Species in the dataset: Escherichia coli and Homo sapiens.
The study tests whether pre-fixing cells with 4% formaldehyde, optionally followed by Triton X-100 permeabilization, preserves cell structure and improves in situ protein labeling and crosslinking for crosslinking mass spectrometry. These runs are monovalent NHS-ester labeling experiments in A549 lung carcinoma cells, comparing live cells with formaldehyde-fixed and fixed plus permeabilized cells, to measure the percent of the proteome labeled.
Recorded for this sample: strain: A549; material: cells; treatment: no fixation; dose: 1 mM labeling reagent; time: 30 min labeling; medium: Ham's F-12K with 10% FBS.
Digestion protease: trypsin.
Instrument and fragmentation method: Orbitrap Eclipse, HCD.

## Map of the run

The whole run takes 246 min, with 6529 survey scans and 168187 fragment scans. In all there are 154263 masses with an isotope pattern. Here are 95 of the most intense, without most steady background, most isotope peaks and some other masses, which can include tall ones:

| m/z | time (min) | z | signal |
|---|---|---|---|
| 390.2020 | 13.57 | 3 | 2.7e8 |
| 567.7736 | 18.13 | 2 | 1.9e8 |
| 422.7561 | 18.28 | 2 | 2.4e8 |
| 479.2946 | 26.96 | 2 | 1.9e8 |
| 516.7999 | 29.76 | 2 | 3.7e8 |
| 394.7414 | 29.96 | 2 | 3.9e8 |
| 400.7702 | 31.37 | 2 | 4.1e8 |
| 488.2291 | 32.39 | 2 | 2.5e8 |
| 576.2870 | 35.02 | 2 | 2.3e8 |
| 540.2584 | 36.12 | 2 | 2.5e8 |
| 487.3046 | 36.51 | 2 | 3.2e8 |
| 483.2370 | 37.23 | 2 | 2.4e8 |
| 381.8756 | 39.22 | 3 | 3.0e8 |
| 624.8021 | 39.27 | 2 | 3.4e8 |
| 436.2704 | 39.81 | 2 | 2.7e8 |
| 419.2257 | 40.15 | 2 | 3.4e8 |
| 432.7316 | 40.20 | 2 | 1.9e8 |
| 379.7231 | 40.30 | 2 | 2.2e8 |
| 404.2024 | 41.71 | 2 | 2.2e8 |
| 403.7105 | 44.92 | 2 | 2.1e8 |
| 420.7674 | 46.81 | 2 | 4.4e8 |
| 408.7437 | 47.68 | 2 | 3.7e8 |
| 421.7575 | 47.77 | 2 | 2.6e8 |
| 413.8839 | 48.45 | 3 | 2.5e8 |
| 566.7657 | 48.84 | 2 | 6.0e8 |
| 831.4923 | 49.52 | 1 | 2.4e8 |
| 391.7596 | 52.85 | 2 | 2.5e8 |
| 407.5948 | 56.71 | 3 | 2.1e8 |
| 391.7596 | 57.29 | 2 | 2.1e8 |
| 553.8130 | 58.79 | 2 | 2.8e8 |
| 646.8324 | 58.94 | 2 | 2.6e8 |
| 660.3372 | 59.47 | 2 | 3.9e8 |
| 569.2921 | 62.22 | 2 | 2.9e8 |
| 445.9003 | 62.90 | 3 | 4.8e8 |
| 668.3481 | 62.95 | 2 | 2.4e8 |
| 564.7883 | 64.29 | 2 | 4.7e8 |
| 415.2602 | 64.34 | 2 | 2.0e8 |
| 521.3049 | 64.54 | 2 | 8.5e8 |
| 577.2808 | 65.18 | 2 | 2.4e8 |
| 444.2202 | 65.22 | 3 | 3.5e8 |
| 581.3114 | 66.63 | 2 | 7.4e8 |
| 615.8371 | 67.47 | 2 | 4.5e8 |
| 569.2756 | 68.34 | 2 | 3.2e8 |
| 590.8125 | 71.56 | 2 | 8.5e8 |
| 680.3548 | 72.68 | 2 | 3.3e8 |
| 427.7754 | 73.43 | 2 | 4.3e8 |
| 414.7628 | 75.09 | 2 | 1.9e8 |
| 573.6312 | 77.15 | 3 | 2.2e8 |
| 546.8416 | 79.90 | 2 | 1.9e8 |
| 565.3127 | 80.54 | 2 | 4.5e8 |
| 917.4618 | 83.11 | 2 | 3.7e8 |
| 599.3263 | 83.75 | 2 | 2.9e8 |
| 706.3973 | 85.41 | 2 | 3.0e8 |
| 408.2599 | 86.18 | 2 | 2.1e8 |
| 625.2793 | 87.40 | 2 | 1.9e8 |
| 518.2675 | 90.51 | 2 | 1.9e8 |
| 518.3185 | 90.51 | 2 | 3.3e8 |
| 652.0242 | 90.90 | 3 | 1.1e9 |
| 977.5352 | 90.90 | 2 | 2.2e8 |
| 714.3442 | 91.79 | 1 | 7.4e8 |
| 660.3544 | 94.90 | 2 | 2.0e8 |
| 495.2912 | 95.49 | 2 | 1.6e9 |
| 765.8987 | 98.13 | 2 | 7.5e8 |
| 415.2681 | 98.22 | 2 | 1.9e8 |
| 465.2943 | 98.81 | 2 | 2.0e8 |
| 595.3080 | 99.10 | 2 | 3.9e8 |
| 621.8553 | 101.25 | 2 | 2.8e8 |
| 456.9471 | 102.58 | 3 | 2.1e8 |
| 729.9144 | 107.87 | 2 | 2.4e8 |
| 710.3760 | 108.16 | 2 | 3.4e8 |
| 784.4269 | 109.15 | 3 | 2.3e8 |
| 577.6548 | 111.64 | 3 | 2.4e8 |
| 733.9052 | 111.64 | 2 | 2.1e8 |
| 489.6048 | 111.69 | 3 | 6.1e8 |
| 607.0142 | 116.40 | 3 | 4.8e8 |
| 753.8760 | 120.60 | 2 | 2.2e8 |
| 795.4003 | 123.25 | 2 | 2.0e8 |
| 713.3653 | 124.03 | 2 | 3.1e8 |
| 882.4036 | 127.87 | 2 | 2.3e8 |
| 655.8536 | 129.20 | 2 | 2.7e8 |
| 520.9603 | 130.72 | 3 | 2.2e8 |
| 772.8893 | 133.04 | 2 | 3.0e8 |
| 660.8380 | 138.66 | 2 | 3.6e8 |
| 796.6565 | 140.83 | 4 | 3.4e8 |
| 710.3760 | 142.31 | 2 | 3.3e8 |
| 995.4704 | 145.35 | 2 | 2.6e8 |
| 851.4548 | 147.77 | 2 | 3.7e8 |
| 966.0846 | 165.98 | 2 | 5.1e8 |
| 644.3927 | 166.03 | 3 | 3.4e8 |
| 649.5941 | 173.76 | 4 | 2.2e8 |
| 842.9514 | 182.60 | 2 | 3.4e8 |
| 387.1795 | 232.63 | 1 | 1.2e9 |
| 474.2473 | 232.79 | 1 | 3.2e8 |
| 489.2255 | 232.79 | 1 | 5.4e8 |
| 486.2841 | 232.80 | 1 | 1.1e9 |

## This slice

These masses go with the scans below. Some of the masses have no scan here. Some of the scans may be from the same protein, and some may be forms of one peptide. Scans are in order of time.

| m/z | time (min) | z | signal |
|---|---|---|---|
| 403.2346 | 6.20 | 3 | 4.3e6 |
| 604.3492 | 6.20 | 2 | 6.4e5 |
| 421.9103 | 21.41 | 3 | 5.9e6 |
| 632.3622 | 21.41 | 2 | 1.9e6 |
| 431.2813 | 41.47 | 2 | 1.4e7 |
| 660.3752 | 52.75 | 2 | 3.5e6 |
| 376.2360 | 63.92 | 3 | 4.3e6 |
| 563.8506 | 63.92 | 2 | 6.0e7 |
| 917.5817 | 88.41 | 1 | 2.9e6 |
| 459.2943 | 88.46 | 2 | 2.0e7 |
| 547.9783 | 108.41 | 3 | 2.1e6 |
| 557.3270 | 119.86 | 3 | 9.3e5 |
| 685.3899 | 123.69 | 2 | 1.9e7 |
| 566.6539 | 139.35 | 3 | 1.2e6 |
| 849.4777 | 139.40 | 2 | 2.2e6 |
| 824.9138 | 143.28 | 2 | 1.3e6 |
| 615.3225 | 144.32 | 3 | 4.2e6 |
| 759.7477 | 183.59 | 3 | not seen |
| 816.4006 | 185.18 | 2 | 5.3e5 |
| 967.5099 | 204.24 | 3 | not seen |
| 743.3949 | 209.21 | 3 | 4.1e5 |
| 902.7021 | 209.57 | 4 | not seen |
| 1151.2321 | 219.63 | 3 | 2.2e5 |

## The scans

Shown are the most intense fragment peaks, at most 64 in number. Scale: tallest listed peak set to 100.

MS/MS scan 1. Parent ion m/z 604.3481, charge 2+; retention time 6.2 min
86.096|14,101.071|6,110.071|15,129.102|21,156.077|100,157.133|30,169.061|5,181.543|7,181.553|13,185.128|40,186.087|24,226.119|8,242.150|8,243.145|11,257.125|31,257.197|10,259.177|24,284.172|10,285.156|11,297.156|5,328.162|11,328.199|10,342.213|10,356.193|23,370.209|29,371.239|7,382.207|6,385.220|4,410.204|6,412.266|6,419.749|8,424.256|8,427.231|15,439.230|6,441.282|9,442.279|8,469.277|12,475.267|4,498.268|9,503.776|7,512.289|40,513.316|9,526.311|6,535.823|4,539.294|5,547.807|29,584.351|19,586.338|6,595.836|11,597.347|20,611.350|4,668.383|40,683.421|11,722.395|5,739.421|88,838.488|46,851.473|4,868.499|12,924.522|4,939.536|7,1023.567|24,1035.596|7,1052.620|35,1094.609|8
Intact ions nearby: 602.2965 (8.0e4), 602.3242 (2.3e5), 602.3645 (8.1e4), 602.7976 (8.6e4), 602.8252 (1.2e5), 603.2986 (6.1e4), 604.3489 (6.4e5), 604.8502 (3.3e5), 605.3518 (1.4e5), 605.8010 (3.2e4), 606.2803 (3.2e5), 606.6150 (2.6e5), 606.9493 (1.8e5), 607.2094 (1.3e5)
Best candidate: IAGQVAAANKKH [0.99]
Fragment ions:
y1	156.077
y2	284.172
y3	412.266
y4	526.311
y5	597.347
y6	668.383
y7	739.421
y8	838.488
y8++	419.749
y10	1023.567
y10++	512.289
y11	1094.609
y11++	547.807
b2	185.128
b3	242.150
b4	370.209
b5	469.277
b7	611.350
b10	924.522
b11	1052.620
y7-NH3	722.395
y9-NH3++	475.267
y10-NH3++	503.776
y11-NH3++	539.294
b11-NH3	1035.596
a2	157.133
a4	342.213
a5	441.282
precursor-NH3++	595.836
internal GQ	186.087
internal NK	243.145
internal AGQ	257.125
internal KK	257.197
internal GQV	285.156
internal AAAN	328.162
internal AGQV	356.193
internal NKK	371.239
internal AANK	385.220
internal ANKK	442.279
imm L/I	86.096
imm Q	101.071
imm H	110.071

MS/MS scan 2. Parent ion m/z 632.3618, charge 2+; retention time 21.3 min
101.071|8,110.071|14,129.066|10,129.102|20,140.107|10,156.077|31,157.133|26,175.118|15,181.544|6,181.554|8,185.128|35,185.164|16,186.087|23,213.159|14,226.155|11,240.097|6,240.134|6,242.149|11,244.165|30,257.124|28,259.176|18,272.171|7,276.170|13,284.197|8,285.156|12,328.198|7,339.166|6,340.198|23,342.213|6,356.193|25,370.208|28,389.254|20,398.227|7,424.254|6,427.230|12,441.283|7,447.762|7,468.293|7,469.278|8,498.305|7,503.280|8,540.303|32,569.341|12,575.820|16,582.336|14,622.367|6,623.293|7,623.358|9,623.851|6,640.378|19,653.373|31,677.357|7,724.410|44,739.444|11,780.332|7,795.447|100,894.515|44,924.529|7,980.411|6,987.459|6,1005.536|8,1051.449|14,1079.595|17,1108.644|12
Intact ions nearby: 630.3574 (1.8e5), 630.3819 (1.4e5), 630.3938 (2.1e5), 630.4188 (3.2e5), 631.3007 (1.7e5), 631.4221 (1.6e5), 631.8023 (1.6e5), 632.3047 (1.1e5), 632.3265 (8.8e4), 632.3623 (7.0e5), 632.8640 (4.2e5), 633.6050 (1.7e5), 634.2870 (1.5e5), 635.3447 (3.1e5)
Against scan 1, this peptide measures about 56.03 Da heavier. The peaks in common include that scan's b2, b3, b4, b5, b10 and y1. Shifted by that mass: that scan's b11 to 1108.644, y2 to 340.198, y3 to 468.293, y4 to 582.336, y5 to 653.373.
Best candidate: IAGQVAAANKK[+56.0262]H [0.90]
Fragment ions:
y1	156.077
y2	340.198
y3	468.293
y4	582.336
y5	653.373
y6	724.410
y7	795.447
y7++	398.227
y8	894.515
y8++	447.762
y10	1079.595
y10++	540.303
y11++	575.820
b2	185.128
b3	242.149
b4	370.208
b5	469.278
b10	924.529
b11	1108.644
y9-NH3++	503.280
a2	157.133
a4	342.213
a5	441.283
precursor-H2O++	623.358
precursor-NH3++	623.851
internal AG	129.066
internal GQ	186.087
internal AGQ	257.124
internal GQV	285.156
internal AGQV	356.193
internal ANKK[+56.0262]	498.305
imm Q	101.071
imm H	110.071

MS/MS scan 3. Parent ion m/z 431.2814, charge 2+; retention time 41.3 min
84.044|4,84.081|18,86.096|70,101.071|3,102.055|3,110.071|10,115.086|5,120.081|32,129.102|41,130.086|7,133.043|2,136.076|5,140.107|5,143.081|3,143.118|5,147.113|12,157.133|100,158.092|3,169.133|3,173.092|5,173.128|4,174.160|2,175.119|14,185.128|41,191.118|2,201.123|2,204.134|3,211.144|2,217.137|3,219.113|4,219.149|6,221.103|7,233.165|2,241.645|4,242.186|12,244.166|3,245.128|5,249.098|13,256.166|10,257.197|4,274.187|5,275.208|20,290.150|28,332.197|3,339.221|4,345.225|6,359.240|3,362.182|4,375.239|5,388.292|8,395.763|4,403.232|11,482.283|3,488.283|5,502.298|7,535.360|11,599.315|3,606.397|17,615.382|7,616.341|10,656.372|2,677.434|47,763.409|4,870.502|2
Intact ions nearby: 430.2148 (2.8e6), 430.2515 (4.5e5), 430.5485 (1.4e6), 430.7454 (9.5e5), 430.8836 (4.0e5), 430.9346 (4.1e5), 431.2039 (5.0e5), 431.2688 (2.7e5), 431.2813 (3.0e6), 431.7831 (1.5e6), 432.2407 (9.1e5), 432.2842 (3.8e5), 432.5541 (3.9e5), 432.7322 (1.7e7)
Best candidate: ALAAFLKK [0.99]
Fragment ions:
y1	147.113
y2	275.208
y3	388.292
y4	535.360
y5	606.397
y6	677.434
y6++	339.221
y7++	395.763
b2	185.128
b3	256.166
y1-H2O	129.102
y1-NH3	130.086
y2-H2O	257.197
a2	157.133
internal AA-CO	115.086
internal AA	143.081
internal AF-CO	191.118
internal AF	219.113
internal LK	242.186
internal AAF	290.150
internal AFL	332.197
internal LAAF	403.232
imm K-NH3	84.081
imm L/I	86.096
imm F	120.081

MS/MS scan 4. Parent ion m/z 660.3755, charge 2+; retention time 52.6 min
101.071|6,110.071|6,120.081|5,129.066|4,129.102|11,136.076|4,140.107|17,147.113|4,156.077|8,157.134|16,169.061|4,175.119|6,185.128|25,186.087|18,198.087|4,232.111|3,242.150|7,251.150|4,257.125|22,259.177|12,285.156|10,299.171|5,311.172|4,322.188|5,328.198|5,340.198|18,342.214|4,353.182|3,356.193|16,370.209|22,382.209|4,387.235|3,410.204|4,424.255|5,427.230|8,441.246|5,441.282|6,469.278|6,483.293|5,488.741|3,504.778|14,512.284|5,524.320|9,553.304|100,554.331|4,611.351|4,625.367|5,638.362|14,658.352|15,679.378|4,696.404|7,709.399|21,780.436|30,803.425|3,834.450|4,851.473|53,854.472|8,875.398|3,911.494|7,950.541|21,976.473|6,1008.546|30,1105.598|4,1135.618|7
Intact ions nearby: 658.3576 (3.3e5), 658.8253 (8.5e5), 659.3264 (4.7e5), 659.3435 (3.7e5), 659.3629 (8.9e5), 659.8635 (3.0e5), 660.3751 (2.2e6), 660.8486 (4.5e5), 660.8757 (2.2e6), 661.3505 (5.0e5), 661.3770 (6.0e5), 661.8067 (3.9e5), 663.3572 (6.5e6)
Compared with scan 2, the neutral mass is about 56.03 Da heavier. Shared peaks include scan 2's b2, b3, b4, b5, y1 and y2. Shifted by that mass: that scan's y3 to 524.320, y4 to 638.362, y5 to 709.399, y6 to 780.436, y7 to 851.473.
Best candidate: IAGQVAAANK[+56.0262]K[+56.0262]H [0.90]
Fragment ions:
y1	156.077
y2	340.198
y3	524.320
y4	638.362
y5	709.399
y6	780.436
y7	851.473
y8	950.541
y10	1135.618
b2	185.128
b3	242.150
b4	370.209
b5	469.278
b7	611.351
y2-H2O	322.188
y6-NH3++	382.209
y7-NH3	834.450
b4-NH3	353.182
a2	157.134
a4	342.214
a5	441.282
internal AGQ	257.125
internal GQV	285.156
internal QVA	299.171
internal AGQV	356.193
internal AANK[+56.0262]	441.246
internal NK[+56.0262]K[+56.0262]	483.293
internal ANK[+56.0262]K[+56.0262]	554.331
imm Q	101.071
imm H	110.071

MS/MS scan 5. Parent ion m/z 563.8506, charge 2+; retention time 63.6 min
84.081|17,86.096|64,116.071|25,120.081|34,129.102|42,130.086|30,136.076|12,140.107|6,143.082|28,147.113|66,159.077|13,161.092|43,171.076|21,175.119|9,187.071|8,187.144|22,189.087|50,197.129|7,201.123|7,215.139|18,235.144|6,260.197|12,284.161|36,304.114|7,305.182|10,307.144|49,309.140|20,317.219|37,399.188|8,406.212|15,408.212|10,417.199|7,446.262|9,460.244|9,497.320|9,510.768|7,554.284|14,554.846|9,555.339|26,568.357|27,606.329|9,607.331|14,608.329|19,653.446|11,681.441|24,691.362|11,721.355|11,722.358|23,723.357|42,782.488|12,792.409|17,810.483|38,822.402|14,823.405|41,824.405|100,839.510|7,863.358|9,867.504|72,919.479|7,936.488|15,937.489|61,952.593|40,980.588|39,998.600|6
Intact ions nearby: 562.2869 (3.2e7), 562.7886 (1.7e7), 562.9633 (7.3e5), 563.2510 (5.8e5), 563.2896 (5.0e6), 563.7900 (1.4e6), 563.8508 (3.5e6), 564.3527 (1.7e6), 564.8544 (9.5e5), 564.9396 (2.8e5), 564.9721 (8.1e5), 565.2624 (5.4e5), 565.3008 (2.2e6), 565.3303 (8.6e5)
Best candidate: RVLQALEGLK [0.99]
Fragment ions:
y1	147.113
y2	260.197
y3	317.219
y4	446.262
b4	497.320
b5	568.357
b6	681.441
b7	810.483
b8	867.504
b9	980.588
y1-H2O	129.102
y1-NH3	130.086
a6	653.446
a7	782.488
a8	839.510
a9	952.593
precursor-H2O++	554.846
precursor-NH3++	555.339
imm K-NH3	84.081
imm L/I	86.096
Apparently also in the isolation window: STLTDSLVC[+57.0215]K, charge 2, m/z 562.29; its peaks: b2 189.087, y2 307.144, y3 406.212, y5 606.329, y6 721.355, y7 822.402

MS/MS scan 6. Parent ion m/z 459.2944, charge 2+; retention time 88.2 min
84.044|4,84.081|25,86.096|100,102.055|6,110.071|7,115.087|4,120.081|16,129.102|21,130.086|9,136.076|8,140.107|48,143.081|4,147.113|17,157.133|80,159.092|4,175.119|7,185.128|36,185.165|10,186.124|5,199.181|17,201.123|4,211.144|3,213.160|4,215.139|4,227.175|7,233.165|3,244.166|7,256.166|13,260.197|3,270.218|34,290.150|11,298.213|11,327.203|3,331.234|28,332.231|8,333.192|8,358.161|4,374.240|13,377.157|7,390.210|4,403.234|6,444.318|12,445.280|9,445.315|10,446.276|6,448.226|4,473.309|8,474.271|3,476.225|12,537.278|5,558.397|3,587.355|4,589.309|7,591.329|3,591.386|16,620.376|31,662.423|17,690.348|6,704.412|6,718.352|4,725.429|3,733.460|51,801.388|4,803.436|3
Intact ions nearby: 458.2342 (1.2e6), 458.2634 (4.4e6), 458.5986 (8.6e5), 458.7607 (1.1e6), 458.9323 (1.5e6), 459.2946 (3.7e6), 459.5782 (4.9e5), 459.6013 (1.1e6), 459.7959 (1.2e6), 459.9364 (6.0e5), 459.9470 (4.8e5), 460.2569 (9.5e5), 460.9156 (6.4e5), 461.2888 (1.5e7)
Compared with scan 3, the neutral mass is about 56.03 Da heavier. Shared peaks include that scan's b2, b3 and y1. Moved by the same mass: scan 3's y2 to 331.234, y3 to 444.318, y4 to 591.386, y5 to 662.423, y6 to 733.460.
Best candidate: ALAAFLK[+56.0262]K [0.90]
Fragment ions:
y1	147.113
y2	331.234
y3	444.318
y4	591.386
y5	662.423
y6	733.460
b2	185.128
b3	256.166
b4	327.203
b5	474.271
b6	587.355
y1-H2O	129.102
y1-NH3	130.086
a2	157.133
a5	446.276
internal AA-CO	115.087
internal AA	143.081
internal LK[+56.0262]-CO	270.218
internal AAF	290.150
internal LK[+56.0262]	298.213
internal LAAF	403.234
internal FLK[+56.0262]	445.280
imm K-NH3	84.081
imm L/I	86.096
imm F	120.081

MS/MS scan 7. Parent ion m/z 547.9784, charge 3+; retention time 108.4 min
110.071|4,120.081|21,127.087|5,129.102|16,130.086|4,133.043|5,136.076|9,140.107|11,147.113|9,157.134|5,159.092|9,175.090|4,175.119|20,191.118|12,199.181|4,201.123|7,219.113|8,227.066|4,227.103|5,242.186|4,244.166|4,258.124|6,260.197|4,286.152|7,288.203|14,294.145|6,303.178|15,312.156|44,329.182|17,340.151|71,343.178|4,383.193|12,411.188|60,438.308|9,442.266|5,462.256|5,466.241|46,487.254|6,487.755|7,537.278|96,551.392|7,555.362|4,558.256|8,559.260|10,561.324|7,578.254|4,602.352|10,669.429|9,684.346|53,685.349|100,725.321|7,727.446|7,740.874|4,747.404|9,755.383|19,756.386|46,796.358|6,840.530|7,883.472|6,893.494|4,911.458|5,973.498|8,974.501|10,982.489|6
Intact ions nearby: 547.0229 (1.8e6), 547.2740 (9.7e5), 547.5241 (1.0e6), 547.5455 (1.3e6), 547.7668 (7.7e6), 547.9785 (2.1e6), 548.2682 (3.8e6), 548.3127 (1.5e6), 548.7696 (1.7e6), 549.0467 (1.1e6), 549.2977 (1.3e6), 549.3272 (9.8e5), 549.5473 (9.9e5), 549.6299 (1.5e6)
Best candidate: SGK[+56.0262]LKVPEWVDTVK [0.40]
Fragment ions:
y1	147.113
y4	462.256
y5	561.324
y6	747.404
y8	973.498
y8++	487.254
b3	329.182
b4	442.266
b6	669.429
y1-H2O	129.102
y1-NH3	130.086
b3-NH3	312.156
imm W	159.092
y8++ iso1	487.755
y8 iso1	974.501

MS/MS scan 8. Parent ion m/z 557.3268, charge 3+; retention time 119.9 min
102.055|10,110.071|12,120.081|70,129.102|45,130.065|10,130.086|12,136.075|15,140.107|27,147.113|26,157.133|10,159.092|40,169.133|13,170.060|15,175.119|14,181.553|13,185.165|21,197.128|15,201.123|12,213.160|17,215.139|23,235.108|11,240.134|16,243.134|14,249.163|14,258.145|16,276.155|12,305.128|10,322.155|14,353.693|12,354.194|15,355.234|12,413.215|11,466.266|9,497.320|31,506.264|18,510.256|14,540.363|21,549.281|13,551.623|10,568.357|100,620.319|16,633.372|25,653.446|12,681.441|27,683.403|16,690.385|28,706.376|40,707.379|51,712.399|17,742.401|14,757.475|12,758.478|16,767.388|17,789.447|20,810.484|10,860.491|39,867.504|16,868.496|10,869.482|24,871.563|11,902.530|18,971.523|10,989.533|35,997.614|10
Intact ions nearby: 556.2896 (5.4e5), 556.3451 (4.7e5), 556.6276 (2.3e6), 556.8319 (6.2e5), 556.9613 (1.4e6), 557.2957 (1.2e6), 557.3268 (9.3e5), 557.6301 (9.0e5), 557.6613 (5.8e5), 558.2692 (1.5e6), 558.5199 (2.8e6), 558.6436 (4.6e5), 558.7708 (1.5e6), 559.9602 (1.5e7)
Compared with scan 5, this peptide measures about 543.27 Da heavier. Recurring here: scan 5's b4, b5, b6, b7, b8 and y1. Moved by the same mass: that scan's y3 to 860.491 (y7 here), y4 to 989.533 (y8 here).
Best candidate: RVLQALEGLK[+56.0262]MVEK [0.90]
Fragment ions:
y1	147.113
y2	276.155
y4	506.264
y5	690.385
y7	860.491
y8	989.533
b4	497.320
b4++	249.163
b5	568.357
b6	681.441
b7	810.484
b8	867.504
y1-H2O	129.102
y1-NH3	130.086
y2-H2O	258.145
y8-H2O	971.523
b2-NH3++	120.081
a5	540.363
a6	653.446
internal GLK[+56.0262]	355.234
imm E	102.055

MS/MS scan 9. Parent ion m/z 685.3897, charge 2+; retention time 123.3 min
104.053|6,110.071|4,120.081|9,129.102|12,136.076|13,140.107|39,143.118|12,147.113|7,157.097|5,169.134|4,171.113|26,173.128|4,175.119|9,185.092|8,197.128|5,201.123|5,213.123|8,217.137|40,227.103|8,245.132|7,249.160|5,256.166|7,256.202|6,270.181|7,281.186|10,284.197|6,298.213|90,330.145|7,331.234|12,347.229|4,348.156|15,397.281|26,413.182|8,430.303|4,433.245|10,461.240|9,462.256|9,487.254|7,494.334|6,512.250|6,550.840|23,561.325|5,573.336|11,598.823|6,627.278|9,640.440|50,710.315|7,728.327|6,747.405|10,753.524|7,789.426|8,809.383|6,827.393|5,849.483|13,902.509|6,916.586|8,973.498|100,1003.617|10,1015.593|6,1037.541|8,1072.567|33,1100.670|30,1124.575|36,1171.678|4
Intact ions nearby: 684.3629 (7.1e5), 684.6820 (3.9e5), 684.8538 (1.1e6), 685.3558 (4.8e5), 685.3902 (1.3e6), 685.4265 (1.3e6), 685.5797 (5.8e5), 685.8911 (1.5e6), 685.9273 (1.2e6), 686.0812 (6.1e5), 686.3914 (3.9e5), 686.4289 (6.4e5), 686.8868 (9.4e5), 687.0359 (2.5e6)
Best candidate: LK[+56.0262]VPEWVDTVK [0.90]
Fragment ions:
y1	147.113
y3	347.229
y4	462.256
y5	561.325
y6	747.405
y8	973.498
y8++	487.254
y9	1072.567
b2	298.213
b3	397.281
b4	494.334
y1-H2O	129.102
b2-NH3	281.186
internal PEW	413.182
internal VPEW	512.250
internal PEWVD	627.278
internal PEWVDT	728.327

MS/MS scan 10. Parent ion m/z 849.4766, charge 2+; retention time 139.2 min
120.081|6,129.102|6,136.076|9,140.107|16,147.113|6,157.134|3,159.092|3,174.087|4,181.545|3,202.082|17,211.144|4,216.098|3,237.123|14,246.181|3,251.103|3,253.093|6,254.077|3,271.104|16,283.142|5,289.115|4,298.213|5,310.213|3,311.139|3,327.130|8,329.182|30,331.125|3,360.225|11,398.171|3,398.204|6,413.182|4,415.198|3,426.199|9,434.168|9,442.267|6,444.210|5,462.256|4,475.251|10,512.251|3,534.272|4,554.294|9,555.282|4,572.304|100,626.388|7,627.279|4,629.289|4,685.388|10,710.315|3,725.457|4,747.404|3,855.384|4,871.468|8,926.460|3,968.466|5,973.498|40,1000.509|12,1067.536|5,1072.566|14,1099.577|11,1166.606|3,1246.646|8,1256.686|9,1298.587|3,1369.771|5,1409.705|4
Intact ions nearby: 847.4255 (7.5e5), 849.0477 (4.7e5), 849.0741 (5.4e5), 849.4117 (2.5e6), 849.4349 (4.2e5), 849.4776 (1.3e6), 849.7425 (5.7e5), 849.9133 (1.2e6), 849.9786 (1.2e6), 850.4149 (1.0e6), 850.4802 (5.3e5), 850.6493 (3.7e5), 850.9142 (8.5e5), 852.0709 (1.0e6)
Compared with scan 9, the neutral mass is about 328.17 Da heavier. Recurring here: that scan's y1, y4, y6, y8 and y9. Moved by the same mass: scan 9's b2 to 626.388 (b5 here), b3 to 725.457 (b6 here).
Best candidate: SGK[+56.0262]LK[+56.0262]VPEWVDTVK [0.90]
Fragment ions:
y1	147.113
y2	246.181
y4	462.256
y6	747.404
y8	973.498
y9	1072.566
y10	1256.686
y11	1369.771
y11++	685.388
b3	329.182
b4	442.267
b5	626.388
b6	725.457
y1-H2O	129.102
internal PEW	413.182
internal EWV	415.198
internal VPEW	512.251
internal PEWVD	627.279
imm W	159.092

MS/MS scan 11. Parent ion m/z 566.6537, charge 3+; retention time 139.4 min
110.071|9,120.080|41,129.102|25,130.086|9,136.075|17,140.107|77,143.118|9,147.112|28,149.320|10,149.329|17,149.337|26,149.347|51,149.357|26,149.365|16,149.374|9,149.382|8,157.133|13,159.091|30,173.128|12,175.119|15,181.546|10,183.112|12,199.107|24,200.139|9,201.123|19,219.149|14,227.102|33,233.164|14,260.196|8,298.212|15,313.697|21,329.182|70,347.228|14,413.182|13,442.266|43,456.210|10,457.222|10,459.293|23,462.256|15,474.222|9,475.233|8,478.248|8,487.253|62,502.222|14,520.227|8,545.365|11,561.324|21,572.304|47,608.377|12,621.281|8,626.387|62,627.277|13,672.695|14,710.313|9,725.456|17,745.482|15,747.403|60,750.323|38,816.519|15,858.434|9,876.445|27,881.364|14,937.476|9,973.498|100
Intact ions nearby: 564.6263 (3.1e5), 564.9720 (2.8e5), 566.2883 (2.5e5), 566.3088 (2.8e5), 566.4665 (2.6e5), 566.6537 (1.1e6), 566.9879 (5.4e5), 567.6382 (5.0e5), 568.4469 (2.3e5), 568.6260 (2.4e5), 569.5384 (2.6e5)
Same neutral mass as scan 10, in a different charge state and at about the same time. The peaks in common include scan 10's b3, b4, b5, b6, y1, y4, y6 and y8.
Best candidate: SGK[+56.0262]LK[+56.0262]VPEWVDTVK [0.85]
Fragment ions:
y1	147.112
y3	347.228
y4	462.256
y5	561.324
y6	747.403
y7	876.445
y8	973.498
y8++	487.253
b3	329.182
b4	442.266
b5	626.387
b5++	313.697
b6	725.456
y1-H2O	129.102
y1-NH3	130.086
y7-H2O	858.434
y8-H2O++	478.248
b5-H2O	608.377
internal TV-CO	173.128
internal TV-H2O	183.112
internal PE-CO	199.107
internal TV	201.123
internal PE	227.102
internal K[+56.0262]L	298.212
internal PEW	413.182
internal PEWVD	627.277
imm W	159.091

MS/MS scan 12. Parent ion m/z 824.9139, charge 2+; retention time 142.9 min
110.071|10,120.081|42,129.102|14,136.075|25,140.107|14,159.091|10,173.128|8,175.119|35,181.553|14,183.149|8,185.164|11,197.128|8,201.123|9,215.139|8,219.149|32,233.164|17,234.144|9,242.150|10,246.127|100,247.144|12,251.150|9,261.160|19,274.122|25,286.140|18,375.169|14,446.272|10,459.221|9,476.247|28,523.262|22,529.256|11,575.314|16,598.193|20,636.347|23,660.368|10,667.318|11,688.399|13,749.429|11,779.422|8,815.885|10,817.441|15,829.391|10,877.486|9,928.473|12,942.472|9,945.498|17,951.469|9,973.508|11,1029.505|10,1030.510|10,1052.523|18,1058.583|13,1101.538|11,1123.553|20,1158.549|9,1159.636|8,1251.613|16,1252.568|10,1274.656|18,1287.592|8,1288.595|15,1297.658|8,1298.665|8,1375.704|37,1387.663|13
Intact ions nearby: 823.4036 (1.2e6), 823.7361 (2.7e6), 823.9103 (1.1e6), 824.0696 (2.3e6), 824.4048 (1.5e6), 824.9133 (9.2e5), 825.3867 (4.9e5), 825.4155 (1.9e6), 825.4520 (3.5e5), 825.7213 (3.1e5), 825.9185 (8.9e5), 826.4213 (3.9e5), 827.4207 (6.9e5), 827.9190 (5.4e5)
Best candidate: C[+57.0215]ITDTLQELVNQSK [0.99]
Fragment ions:
y2	234.144
y4	476.247
y5	575.314
y6	688.399
y7	817.441
y8	945.498
y9	1058.583
y10	1159.636
y11	1274.656
y12	1375.704
b2	274.122
b3	375.169
y1-H2O	129.102
y4-NH3	459.221
y8-NH3	928.473
a2	246.127
Apparently also in the isolation window: ADVIQATGDAIC[+57.0215]IFR, charge 2, m/z 825.42; its peaks: y1 175.119, b3 286.140, y6 779.422, y8 951.469, y9 1052.523, y10 1123.553, y11 1251.613

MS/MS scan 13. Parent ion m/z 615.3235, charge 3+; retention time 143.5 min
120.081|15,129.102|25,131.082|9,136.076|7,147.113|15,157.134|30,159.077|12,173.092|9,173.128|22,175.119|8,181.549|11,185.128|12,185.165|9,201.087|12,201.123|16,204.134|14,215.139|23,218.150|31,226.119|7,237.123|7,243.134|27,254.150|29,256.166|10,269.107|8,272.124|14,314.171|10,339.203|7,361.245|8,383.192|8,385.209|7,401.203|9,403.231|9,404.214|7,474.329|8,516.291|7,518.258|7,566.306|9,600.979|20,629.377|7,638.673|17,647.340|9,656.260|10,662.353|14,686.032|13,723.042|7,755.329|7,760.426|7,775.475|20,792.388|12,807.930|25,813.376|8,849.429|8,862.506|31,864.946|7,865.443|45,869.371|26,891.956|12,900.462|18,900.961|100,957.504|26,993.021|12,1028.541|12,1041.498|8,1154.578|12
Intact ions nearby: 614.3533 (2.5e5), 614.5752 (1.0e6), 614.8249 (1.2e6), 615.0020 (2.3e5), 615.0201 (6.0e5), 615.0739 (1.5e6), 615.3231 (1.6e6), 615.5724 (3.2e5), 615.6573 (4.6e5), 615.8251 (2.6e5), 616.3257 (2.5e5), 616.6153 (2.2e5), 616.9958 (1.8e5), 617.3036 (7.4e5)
Best candidate: MHWSNVGGLSGMILTLK [0.90]
Fragment ions:
y1	147.113
y3	361.245
y4	474.329
y7	775.475
y8	862.506
b2	269.107
b5	656.260
b6	755.329
b8	869.371
b16++	849.429
y1-H2O	129.102

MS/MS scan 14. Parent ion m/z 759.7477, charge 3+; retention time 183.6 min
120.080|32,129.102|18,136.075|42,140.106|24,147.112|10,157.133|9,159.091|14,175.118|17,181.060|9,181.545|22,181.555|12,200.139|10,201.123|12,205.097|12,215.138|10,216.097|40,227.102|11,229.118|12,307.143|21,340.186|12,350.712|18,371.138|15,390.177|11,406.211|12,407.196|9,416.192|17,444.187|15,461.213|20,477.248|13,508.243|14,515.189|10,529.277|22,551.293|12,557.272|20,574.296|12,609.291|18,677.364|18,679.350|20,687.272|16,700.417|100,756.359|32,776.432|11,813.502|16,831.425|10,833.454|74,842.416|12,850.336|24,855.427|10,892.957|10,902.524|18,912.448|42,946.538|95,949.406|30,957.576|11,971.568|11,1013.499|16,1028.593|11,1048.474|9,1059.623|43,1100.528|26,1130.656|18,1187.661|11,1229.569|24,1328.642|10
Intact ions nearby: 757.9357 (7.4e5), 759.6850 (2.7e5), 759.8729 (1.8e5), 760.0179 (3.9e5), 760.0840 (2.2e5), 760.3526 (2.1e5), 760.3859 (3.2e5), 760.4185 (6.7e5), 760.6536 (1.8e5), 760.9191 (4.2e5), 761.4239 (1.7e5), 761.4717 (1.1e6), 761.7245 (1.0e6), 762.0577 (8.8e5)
Best candidate: SQYPEIIFLGTGSAIPMK[+56.0262]IR [0.40]
Fragment ions:
y1	175.118
y5	700.417
y5++	350.712
y6	813.502
y8	971.568
y9	1028.593
b2	216.097
b7	831.425
internal PEI	340.186
imm F	120.080
imm Y	136.075

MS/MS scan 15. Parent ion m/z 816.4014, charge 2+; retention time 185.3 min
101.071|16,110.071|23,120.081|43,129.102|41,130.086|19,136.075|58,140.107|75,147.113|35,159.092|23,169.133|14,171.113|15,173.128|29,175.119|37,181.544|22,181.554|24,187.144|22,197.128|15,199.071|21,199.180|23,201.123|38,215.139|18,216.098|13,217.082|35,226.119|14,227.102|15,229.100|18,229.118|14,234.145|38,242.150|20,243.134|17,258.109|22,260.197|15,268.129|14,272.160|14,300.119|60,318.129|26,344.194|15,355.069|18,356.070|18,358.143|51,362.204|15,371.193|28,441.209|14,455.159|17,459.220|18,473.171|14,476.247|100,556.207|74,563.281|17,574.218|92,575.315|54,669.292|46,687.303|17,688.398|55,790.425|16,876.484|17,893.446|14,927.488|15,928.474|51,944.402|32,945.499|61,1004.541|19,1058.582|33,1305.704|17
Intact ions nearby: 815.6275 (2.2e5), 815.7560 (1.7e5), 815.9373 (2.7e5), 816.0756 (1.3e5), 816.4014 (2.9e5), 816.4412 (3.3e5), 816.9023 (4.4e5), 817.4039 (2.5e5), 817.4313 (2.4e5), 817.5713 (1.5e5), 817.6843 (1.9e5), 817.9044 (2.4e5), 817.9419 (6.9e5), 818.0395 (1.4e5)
Against scan 12, this peptide measures about 17.03 Da lighter. Shared peaks include scan 12's y2, y4, y5, y6, y8 and y9. Shifted by that mass: scan 12's b3 to 358.143.
Best candidate: C[+39.9949]ITDTLQELVNQSK [0.70]
Fragment ions:
y1	147.113
y2	234.145
y3	362.204
y4	476.247
y5	575.315
y6	688.398
y8	945.499
y9	1058.582
b3	358.143
b4	473.171
b5	574.218
b6	687.303
b8	944.402
y1-H2O	129.102
y1-NH3	130.086
y3-H2O	344.194
y4-NH3	459.220
y8-H2O	927.488
y8-NH3	928.474
b4-H2O	455.159
b5-H2O	556.207
b6-H2O	669.292
a2	229.100
internal IT-CO	187.144
internal IT-H2O	197.128
internal TD-H2O	199.071
internal IT	215.139
internal QS	216.098
internal TD	217.082
internal LQ	242.150
internal EL	243.134
internal QE	258.109
internal TDT-H2O	300.119
internal TDT	318.129
internal LQE	371.193
imm Q	101.071

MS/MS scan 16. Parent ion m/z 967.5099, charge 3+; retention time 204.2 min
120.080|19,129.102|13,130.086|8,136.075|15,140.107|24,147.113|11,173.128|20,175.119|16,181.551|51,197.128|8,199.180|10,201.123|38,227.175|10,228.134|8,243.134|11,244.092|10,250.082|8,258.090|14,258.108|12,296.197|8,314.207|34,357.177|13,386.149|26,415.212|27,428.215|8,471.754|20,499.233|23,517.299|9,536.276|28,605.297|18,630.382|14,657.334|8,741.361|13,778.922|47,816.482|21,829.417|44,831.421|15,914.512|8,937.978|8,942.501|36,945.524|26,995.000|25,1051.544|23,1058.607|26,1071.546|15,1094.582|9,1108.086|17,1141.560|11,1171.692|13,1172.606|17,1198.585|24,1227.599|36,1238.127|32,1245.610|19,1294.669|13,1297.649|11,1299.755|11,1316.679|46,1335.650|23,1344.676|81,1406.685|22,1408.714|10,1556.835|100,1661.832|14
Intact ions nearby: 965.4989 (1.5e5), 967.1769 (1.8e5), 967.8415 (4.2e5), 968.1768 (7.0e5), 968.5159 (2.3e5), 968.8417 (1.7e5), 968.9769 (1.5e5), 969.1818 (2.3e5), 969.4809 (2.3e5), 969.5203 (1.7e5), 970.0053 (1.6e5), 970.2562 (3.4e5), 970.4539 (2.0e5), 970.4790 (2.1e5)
Best candidate: SGNREITAIESSVPC[+57.0215]QLLESVLQELK [0.99]
Fragment ions:
y1	147.113
y4	517.299
y5	630.382
y7	816.482
y8	945.524
y9	1058.607
y10	1171.692
y11	1299.755
y13	1556.835
y13++	778.922
b6	657.334
b8	829.417
b9	942.501
b9++	471.754
b10	1071.546
b10++	536.276
b12	1245.610
b13	1344.676
y1-H2O	129.102
y1-NH3	130.086
b7-NH3	741.361
b11-NH3	1141.560
b12-H2O	1227.599
a9	914.512
a13	1316.679
internal VP	197.128
internal LL-CO	199.180
internal LL	227.175
internal EI	243.134
internal PC[+57.0215]	258.090
internal QE	258.108
internal PC[+57.0215]Q	386.149
internal PC[+57.0215]QL	499.233

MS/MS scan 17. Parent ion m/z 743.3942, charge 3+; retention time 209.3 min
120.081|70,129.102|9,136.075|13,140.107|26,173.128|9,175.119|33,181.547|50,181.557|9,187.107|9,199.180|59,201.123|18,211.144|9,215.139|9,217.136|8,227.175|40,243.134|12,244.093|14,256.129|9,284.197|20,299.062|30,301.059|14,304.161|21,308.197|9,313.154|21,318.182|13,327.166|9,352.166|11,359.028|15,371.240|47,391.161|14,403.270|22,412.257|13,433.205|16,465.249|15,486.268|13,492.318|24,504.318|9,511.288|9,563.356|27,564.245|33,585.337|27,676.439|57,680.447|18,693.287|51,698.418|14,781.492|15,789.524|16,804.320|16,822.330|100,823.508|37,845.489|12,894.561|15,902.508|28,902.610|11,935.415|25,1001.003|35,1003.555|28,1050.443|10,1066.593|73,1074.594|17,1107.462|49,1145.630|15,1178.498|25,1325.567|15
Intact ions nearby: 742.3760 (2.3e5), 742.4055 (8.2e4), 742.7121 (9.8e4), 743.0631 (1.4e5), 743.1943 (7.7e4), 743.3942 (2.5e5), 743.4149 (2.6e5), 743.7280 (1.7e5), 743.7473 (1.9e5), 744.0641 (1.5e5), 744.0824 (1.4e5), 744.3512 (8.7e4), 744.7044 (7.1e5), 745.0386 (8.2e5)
Best candidate: LIPPLK[+56.0262]ALFAGDIEEMEER via the M+1 peak [0.90]
Fragment ions:
y1	175.119
y2	304.161
y3	433.205
y4	564.245
y5	693.287
y6	822.330
y7	935.415
y8	1050.443
y9	1107.462
y10	1178.498
y11	1325.567
y17++	1001.003
b2	227.175
b7	789.524
b8	902.610
y6-H2O	804.320
b4-H2O	403.270
a2	199.180
internal IP	211.144
internal IE-CO	215.139
internal IE	243.134
internal AGD	244.093
internal IPP	308.197
internal FAGD	391.161
internal PPLK[+56.0262]	492.318
internal PPLK[+56.0262]A	563.356
internal PPLK[+56.0262]AL	676.439
imm F	120.081

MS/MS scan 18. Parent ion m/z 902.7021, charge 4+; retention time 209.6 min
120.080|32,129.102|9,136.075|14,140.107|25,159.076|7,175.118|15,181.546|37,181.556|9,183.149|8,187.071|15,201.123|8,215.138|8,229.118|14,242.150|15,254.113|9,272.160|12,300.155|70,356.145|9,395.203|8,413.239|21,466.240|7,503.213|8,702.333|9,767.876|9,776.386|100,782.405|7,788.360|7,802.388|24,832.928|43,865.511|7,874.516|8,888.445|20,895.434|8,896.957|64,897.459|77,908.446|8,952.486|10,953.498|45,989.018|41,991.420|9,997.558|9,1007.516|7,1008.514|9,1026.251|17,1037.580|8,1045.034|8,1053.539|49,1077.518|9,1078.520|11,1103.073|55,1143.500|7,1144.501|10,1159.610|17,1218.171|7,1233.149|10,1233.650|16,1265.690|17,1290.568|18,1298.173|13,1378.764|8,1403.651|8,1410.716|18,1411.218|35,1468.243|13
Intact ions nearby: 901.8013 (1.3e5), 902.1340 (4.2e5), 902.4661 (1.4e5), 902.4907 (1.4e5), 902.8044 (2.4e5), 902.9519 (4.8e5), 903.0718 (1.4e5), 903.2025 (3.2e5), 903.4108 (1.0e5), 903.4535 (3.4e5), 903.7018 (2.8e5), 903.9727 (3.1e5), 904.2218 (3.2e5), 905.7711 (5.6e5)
Best candidate: DAIITC[+57.0215]NPEEFIVEALQLPNFQQSVQEYRR [0.90]
Fragment ions:
y1	175.118
y12++	776.386
y13++	832.928
y14++	896.957
y15++	953.498
y16++	989.018
y17++	1053.539
y18++	1103.073
y19++	1159.610
y20++	1233.149
y23++	1410.716
b2	187.071
b3	300.155
b4	413.239
b7	788.360
b10	1143.500
b11	1290.568
b12	1403.651
y12-NH3++	767.876
y14-NH3++	888.445
y17-NH3++	1045.034
a2	159.076
a3	272.160
internal VE-CO	201.123
internal IT	215.138
internal VE	229.118
internal LQ	242.150
internal PEE	356.145
internal PEEF	503.213
imm F	120.080
imm Y	136.075
y14++ iso1	897.459
y20++ iso1	1233.650
y23++ iso1	1411.218

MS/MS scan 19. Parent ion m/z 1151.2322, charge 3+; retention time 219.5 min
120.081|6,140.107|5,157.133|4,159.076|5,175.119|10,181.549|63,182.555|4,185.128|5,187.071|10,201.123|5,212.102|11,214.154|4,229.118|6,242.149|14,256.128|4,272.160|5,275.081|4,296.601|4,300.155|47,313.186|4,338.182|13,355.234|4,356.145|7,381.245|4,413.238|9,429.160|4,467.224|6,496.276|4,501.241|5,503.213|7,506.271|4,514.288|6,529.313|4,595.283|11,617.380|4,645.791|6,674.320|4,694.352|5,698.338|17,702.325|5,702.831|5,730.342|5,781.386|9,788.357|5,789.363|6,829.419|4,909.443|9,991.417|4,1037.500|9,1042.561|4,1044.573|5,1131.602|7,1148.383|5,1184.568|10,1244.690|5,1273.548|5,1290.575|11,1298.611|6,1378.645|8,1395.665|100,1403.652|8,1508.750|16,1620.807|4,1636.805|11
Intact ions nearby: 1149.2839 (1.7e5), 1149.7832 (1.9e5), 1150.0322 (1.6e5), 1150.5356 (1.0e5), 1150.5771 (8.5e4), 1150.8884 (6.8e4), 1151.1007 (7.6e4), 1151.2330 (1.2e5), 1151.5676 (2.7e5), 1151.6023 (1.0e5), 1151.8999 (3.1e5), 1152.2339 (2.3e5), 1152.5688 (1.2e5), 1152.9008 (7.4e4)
Compared with scan 18, the neutral mass is about 156.10 Da lighter. Recurring here: scan 18's b2, b3, b4, b7, b11, b12 and y1. Shifted by that mass, divided by the ion's charge: scan 18's y12++ to 698.338 (y11++ here).
Best candidate: DAIITC[+57.0215]NPEEFIVEALQLPNFQQSVQEYR [0.99]
Fragment ions:
y1	175.119
y2	338.182
y3	467.224
y4	595.283
y5	694.352
y6	781.386
y7	909.443
y8	1037.500
y9	1184.568
y10	1298.611
y11	1395.665
y11++	698.338
y12	1508.750
y13	1636.805
b2	187.071
b3	300.155
b4	413.238
b5	514.288
b6	674.320
b7	788.357
b11	1290.575
b12	1403.652
y11-NH3	1378.645
b5-H2O	496.276
b11-NH3	1273.548
a2	159.076
a3	272.160
internal AI-CO	157.133
internal AI	185.128
internal VE-CO	201.123
internal NP	212.102
internal LQ-CO	214.154
internal VE	229.118
internal LQ	242.149
internal C[+57.0215]N	275.081
internal ALQ	313.186
internal LQL	355.234
internal PEE	356.145
internal PEEF	503.213
internal PNFQQS	702.325
imm F	120.081

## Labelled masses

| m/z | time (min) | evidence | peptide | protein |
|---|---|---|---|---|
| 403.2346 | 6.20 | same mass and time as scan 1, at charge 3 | IAGQVAAANKKH | RPS19 |
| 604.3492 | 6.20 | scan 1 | IAGQVAAANKKH | RPS19 |
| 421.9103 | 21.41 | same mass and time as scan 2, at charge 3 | IAGQVAAANKK[+56.0262]H | RPS19 |
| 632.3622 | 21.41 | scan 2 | IAGQVAAANKK[+56.0262]H | RPS19 |
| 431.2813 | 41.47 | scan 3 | ALAAFLKK | RPS19 |
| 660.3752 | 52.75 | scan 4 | IAGQVAAANK[+56.0262]K[+56.0262]H | RPS19 |
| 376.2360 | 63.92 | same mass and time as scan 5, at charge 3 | RVLQALEGLK | RPS19 |
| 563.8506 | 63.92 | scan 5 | RVLQALEGLK | RPS19 |
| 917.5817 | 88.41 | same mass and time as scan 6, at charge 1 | ALAAFLK[+56.0262]K | RPS19 |
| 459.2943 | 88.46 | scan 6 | ALAAFLK[+56.0262]K | RPS19 |
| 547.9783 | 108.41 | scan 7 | SGK[+56.0262]LKVPEWVDTVK (only a guess) | RPS19, if the peptide is right |
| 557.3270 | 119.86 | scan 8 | RVLQALEGLK[+56.0262]MVEK | RPS19 |
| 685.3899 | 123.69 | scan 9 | LK[+56.0262]VPEWVDTVK | RPS19 |
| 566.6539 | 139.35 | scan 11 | SGK[+56.0262]LK[+56.0262]VPEWVDTVK | RPS19 |
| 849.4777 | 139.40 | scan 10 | SGK[+56.0262]LK[+56.0262]VPEWVDTVK | RPS19 |
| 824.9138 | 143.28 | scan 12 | C[+57.0215]ITDTLQELVNQSK | NUP155 |
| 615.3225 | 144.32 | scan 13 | MHWSNVGGLSGMILTLK | ELAC2 |
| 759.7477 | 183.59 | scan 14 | SQYPEIIFLGTGSAIPMK[+56.0262]IR (only a guess) | ELAC2, if the peptide is right |
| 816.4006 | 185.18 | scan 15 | C[+39.9949]ITDTLQELVNQSK (uncertain) | NUP155, if the peptide is right |
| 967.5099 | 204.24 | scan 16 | SGNREITAIESSVPC[+57.0215]QLLESVLQELK | NUP155 |
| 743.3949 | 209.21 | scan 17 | LIPPLK[+56.0262]ALFAGDIEEMEER via the M+1 peak | ELAC2 |
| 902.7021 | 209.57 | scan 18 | DAIITC[+57.0215]NPEEFIVEALQLPNFQQSVQEYRR | ELAC2 |
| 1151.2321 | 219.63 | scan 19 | DAIITC[+57.0215]NPEEFIVEALQLPNFQQSVQEYR | ELAC2 |

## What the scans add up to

- Scans 1, 2, 3, 4, 5, 6, 8, 9, 10 and 11: 6 peptides of Small ribosomal subunit protein eS19 (RPS19, P39019). These scans cover residues 17-38, 102-115 and 134-145 of its 145 residues. Scan 7 may belong here too.
- Scans 12 and 16: 2 peptides of Nuclear pore complex protein Nup155 (NUP155, O75694). These scans cover residues 690-715 and 974-987 of its 1391 residues. Scan 15 may belong here too.
- Scans 13, 17, 18 and 19: 4 peptides of Zinc phosphodiesterase ELAC protein 2 (ELAC2, Q9BQ52). These scans cover residues 113-129, 436-465 and 763-781 of its 826 residues. Scan 14 may belong here too.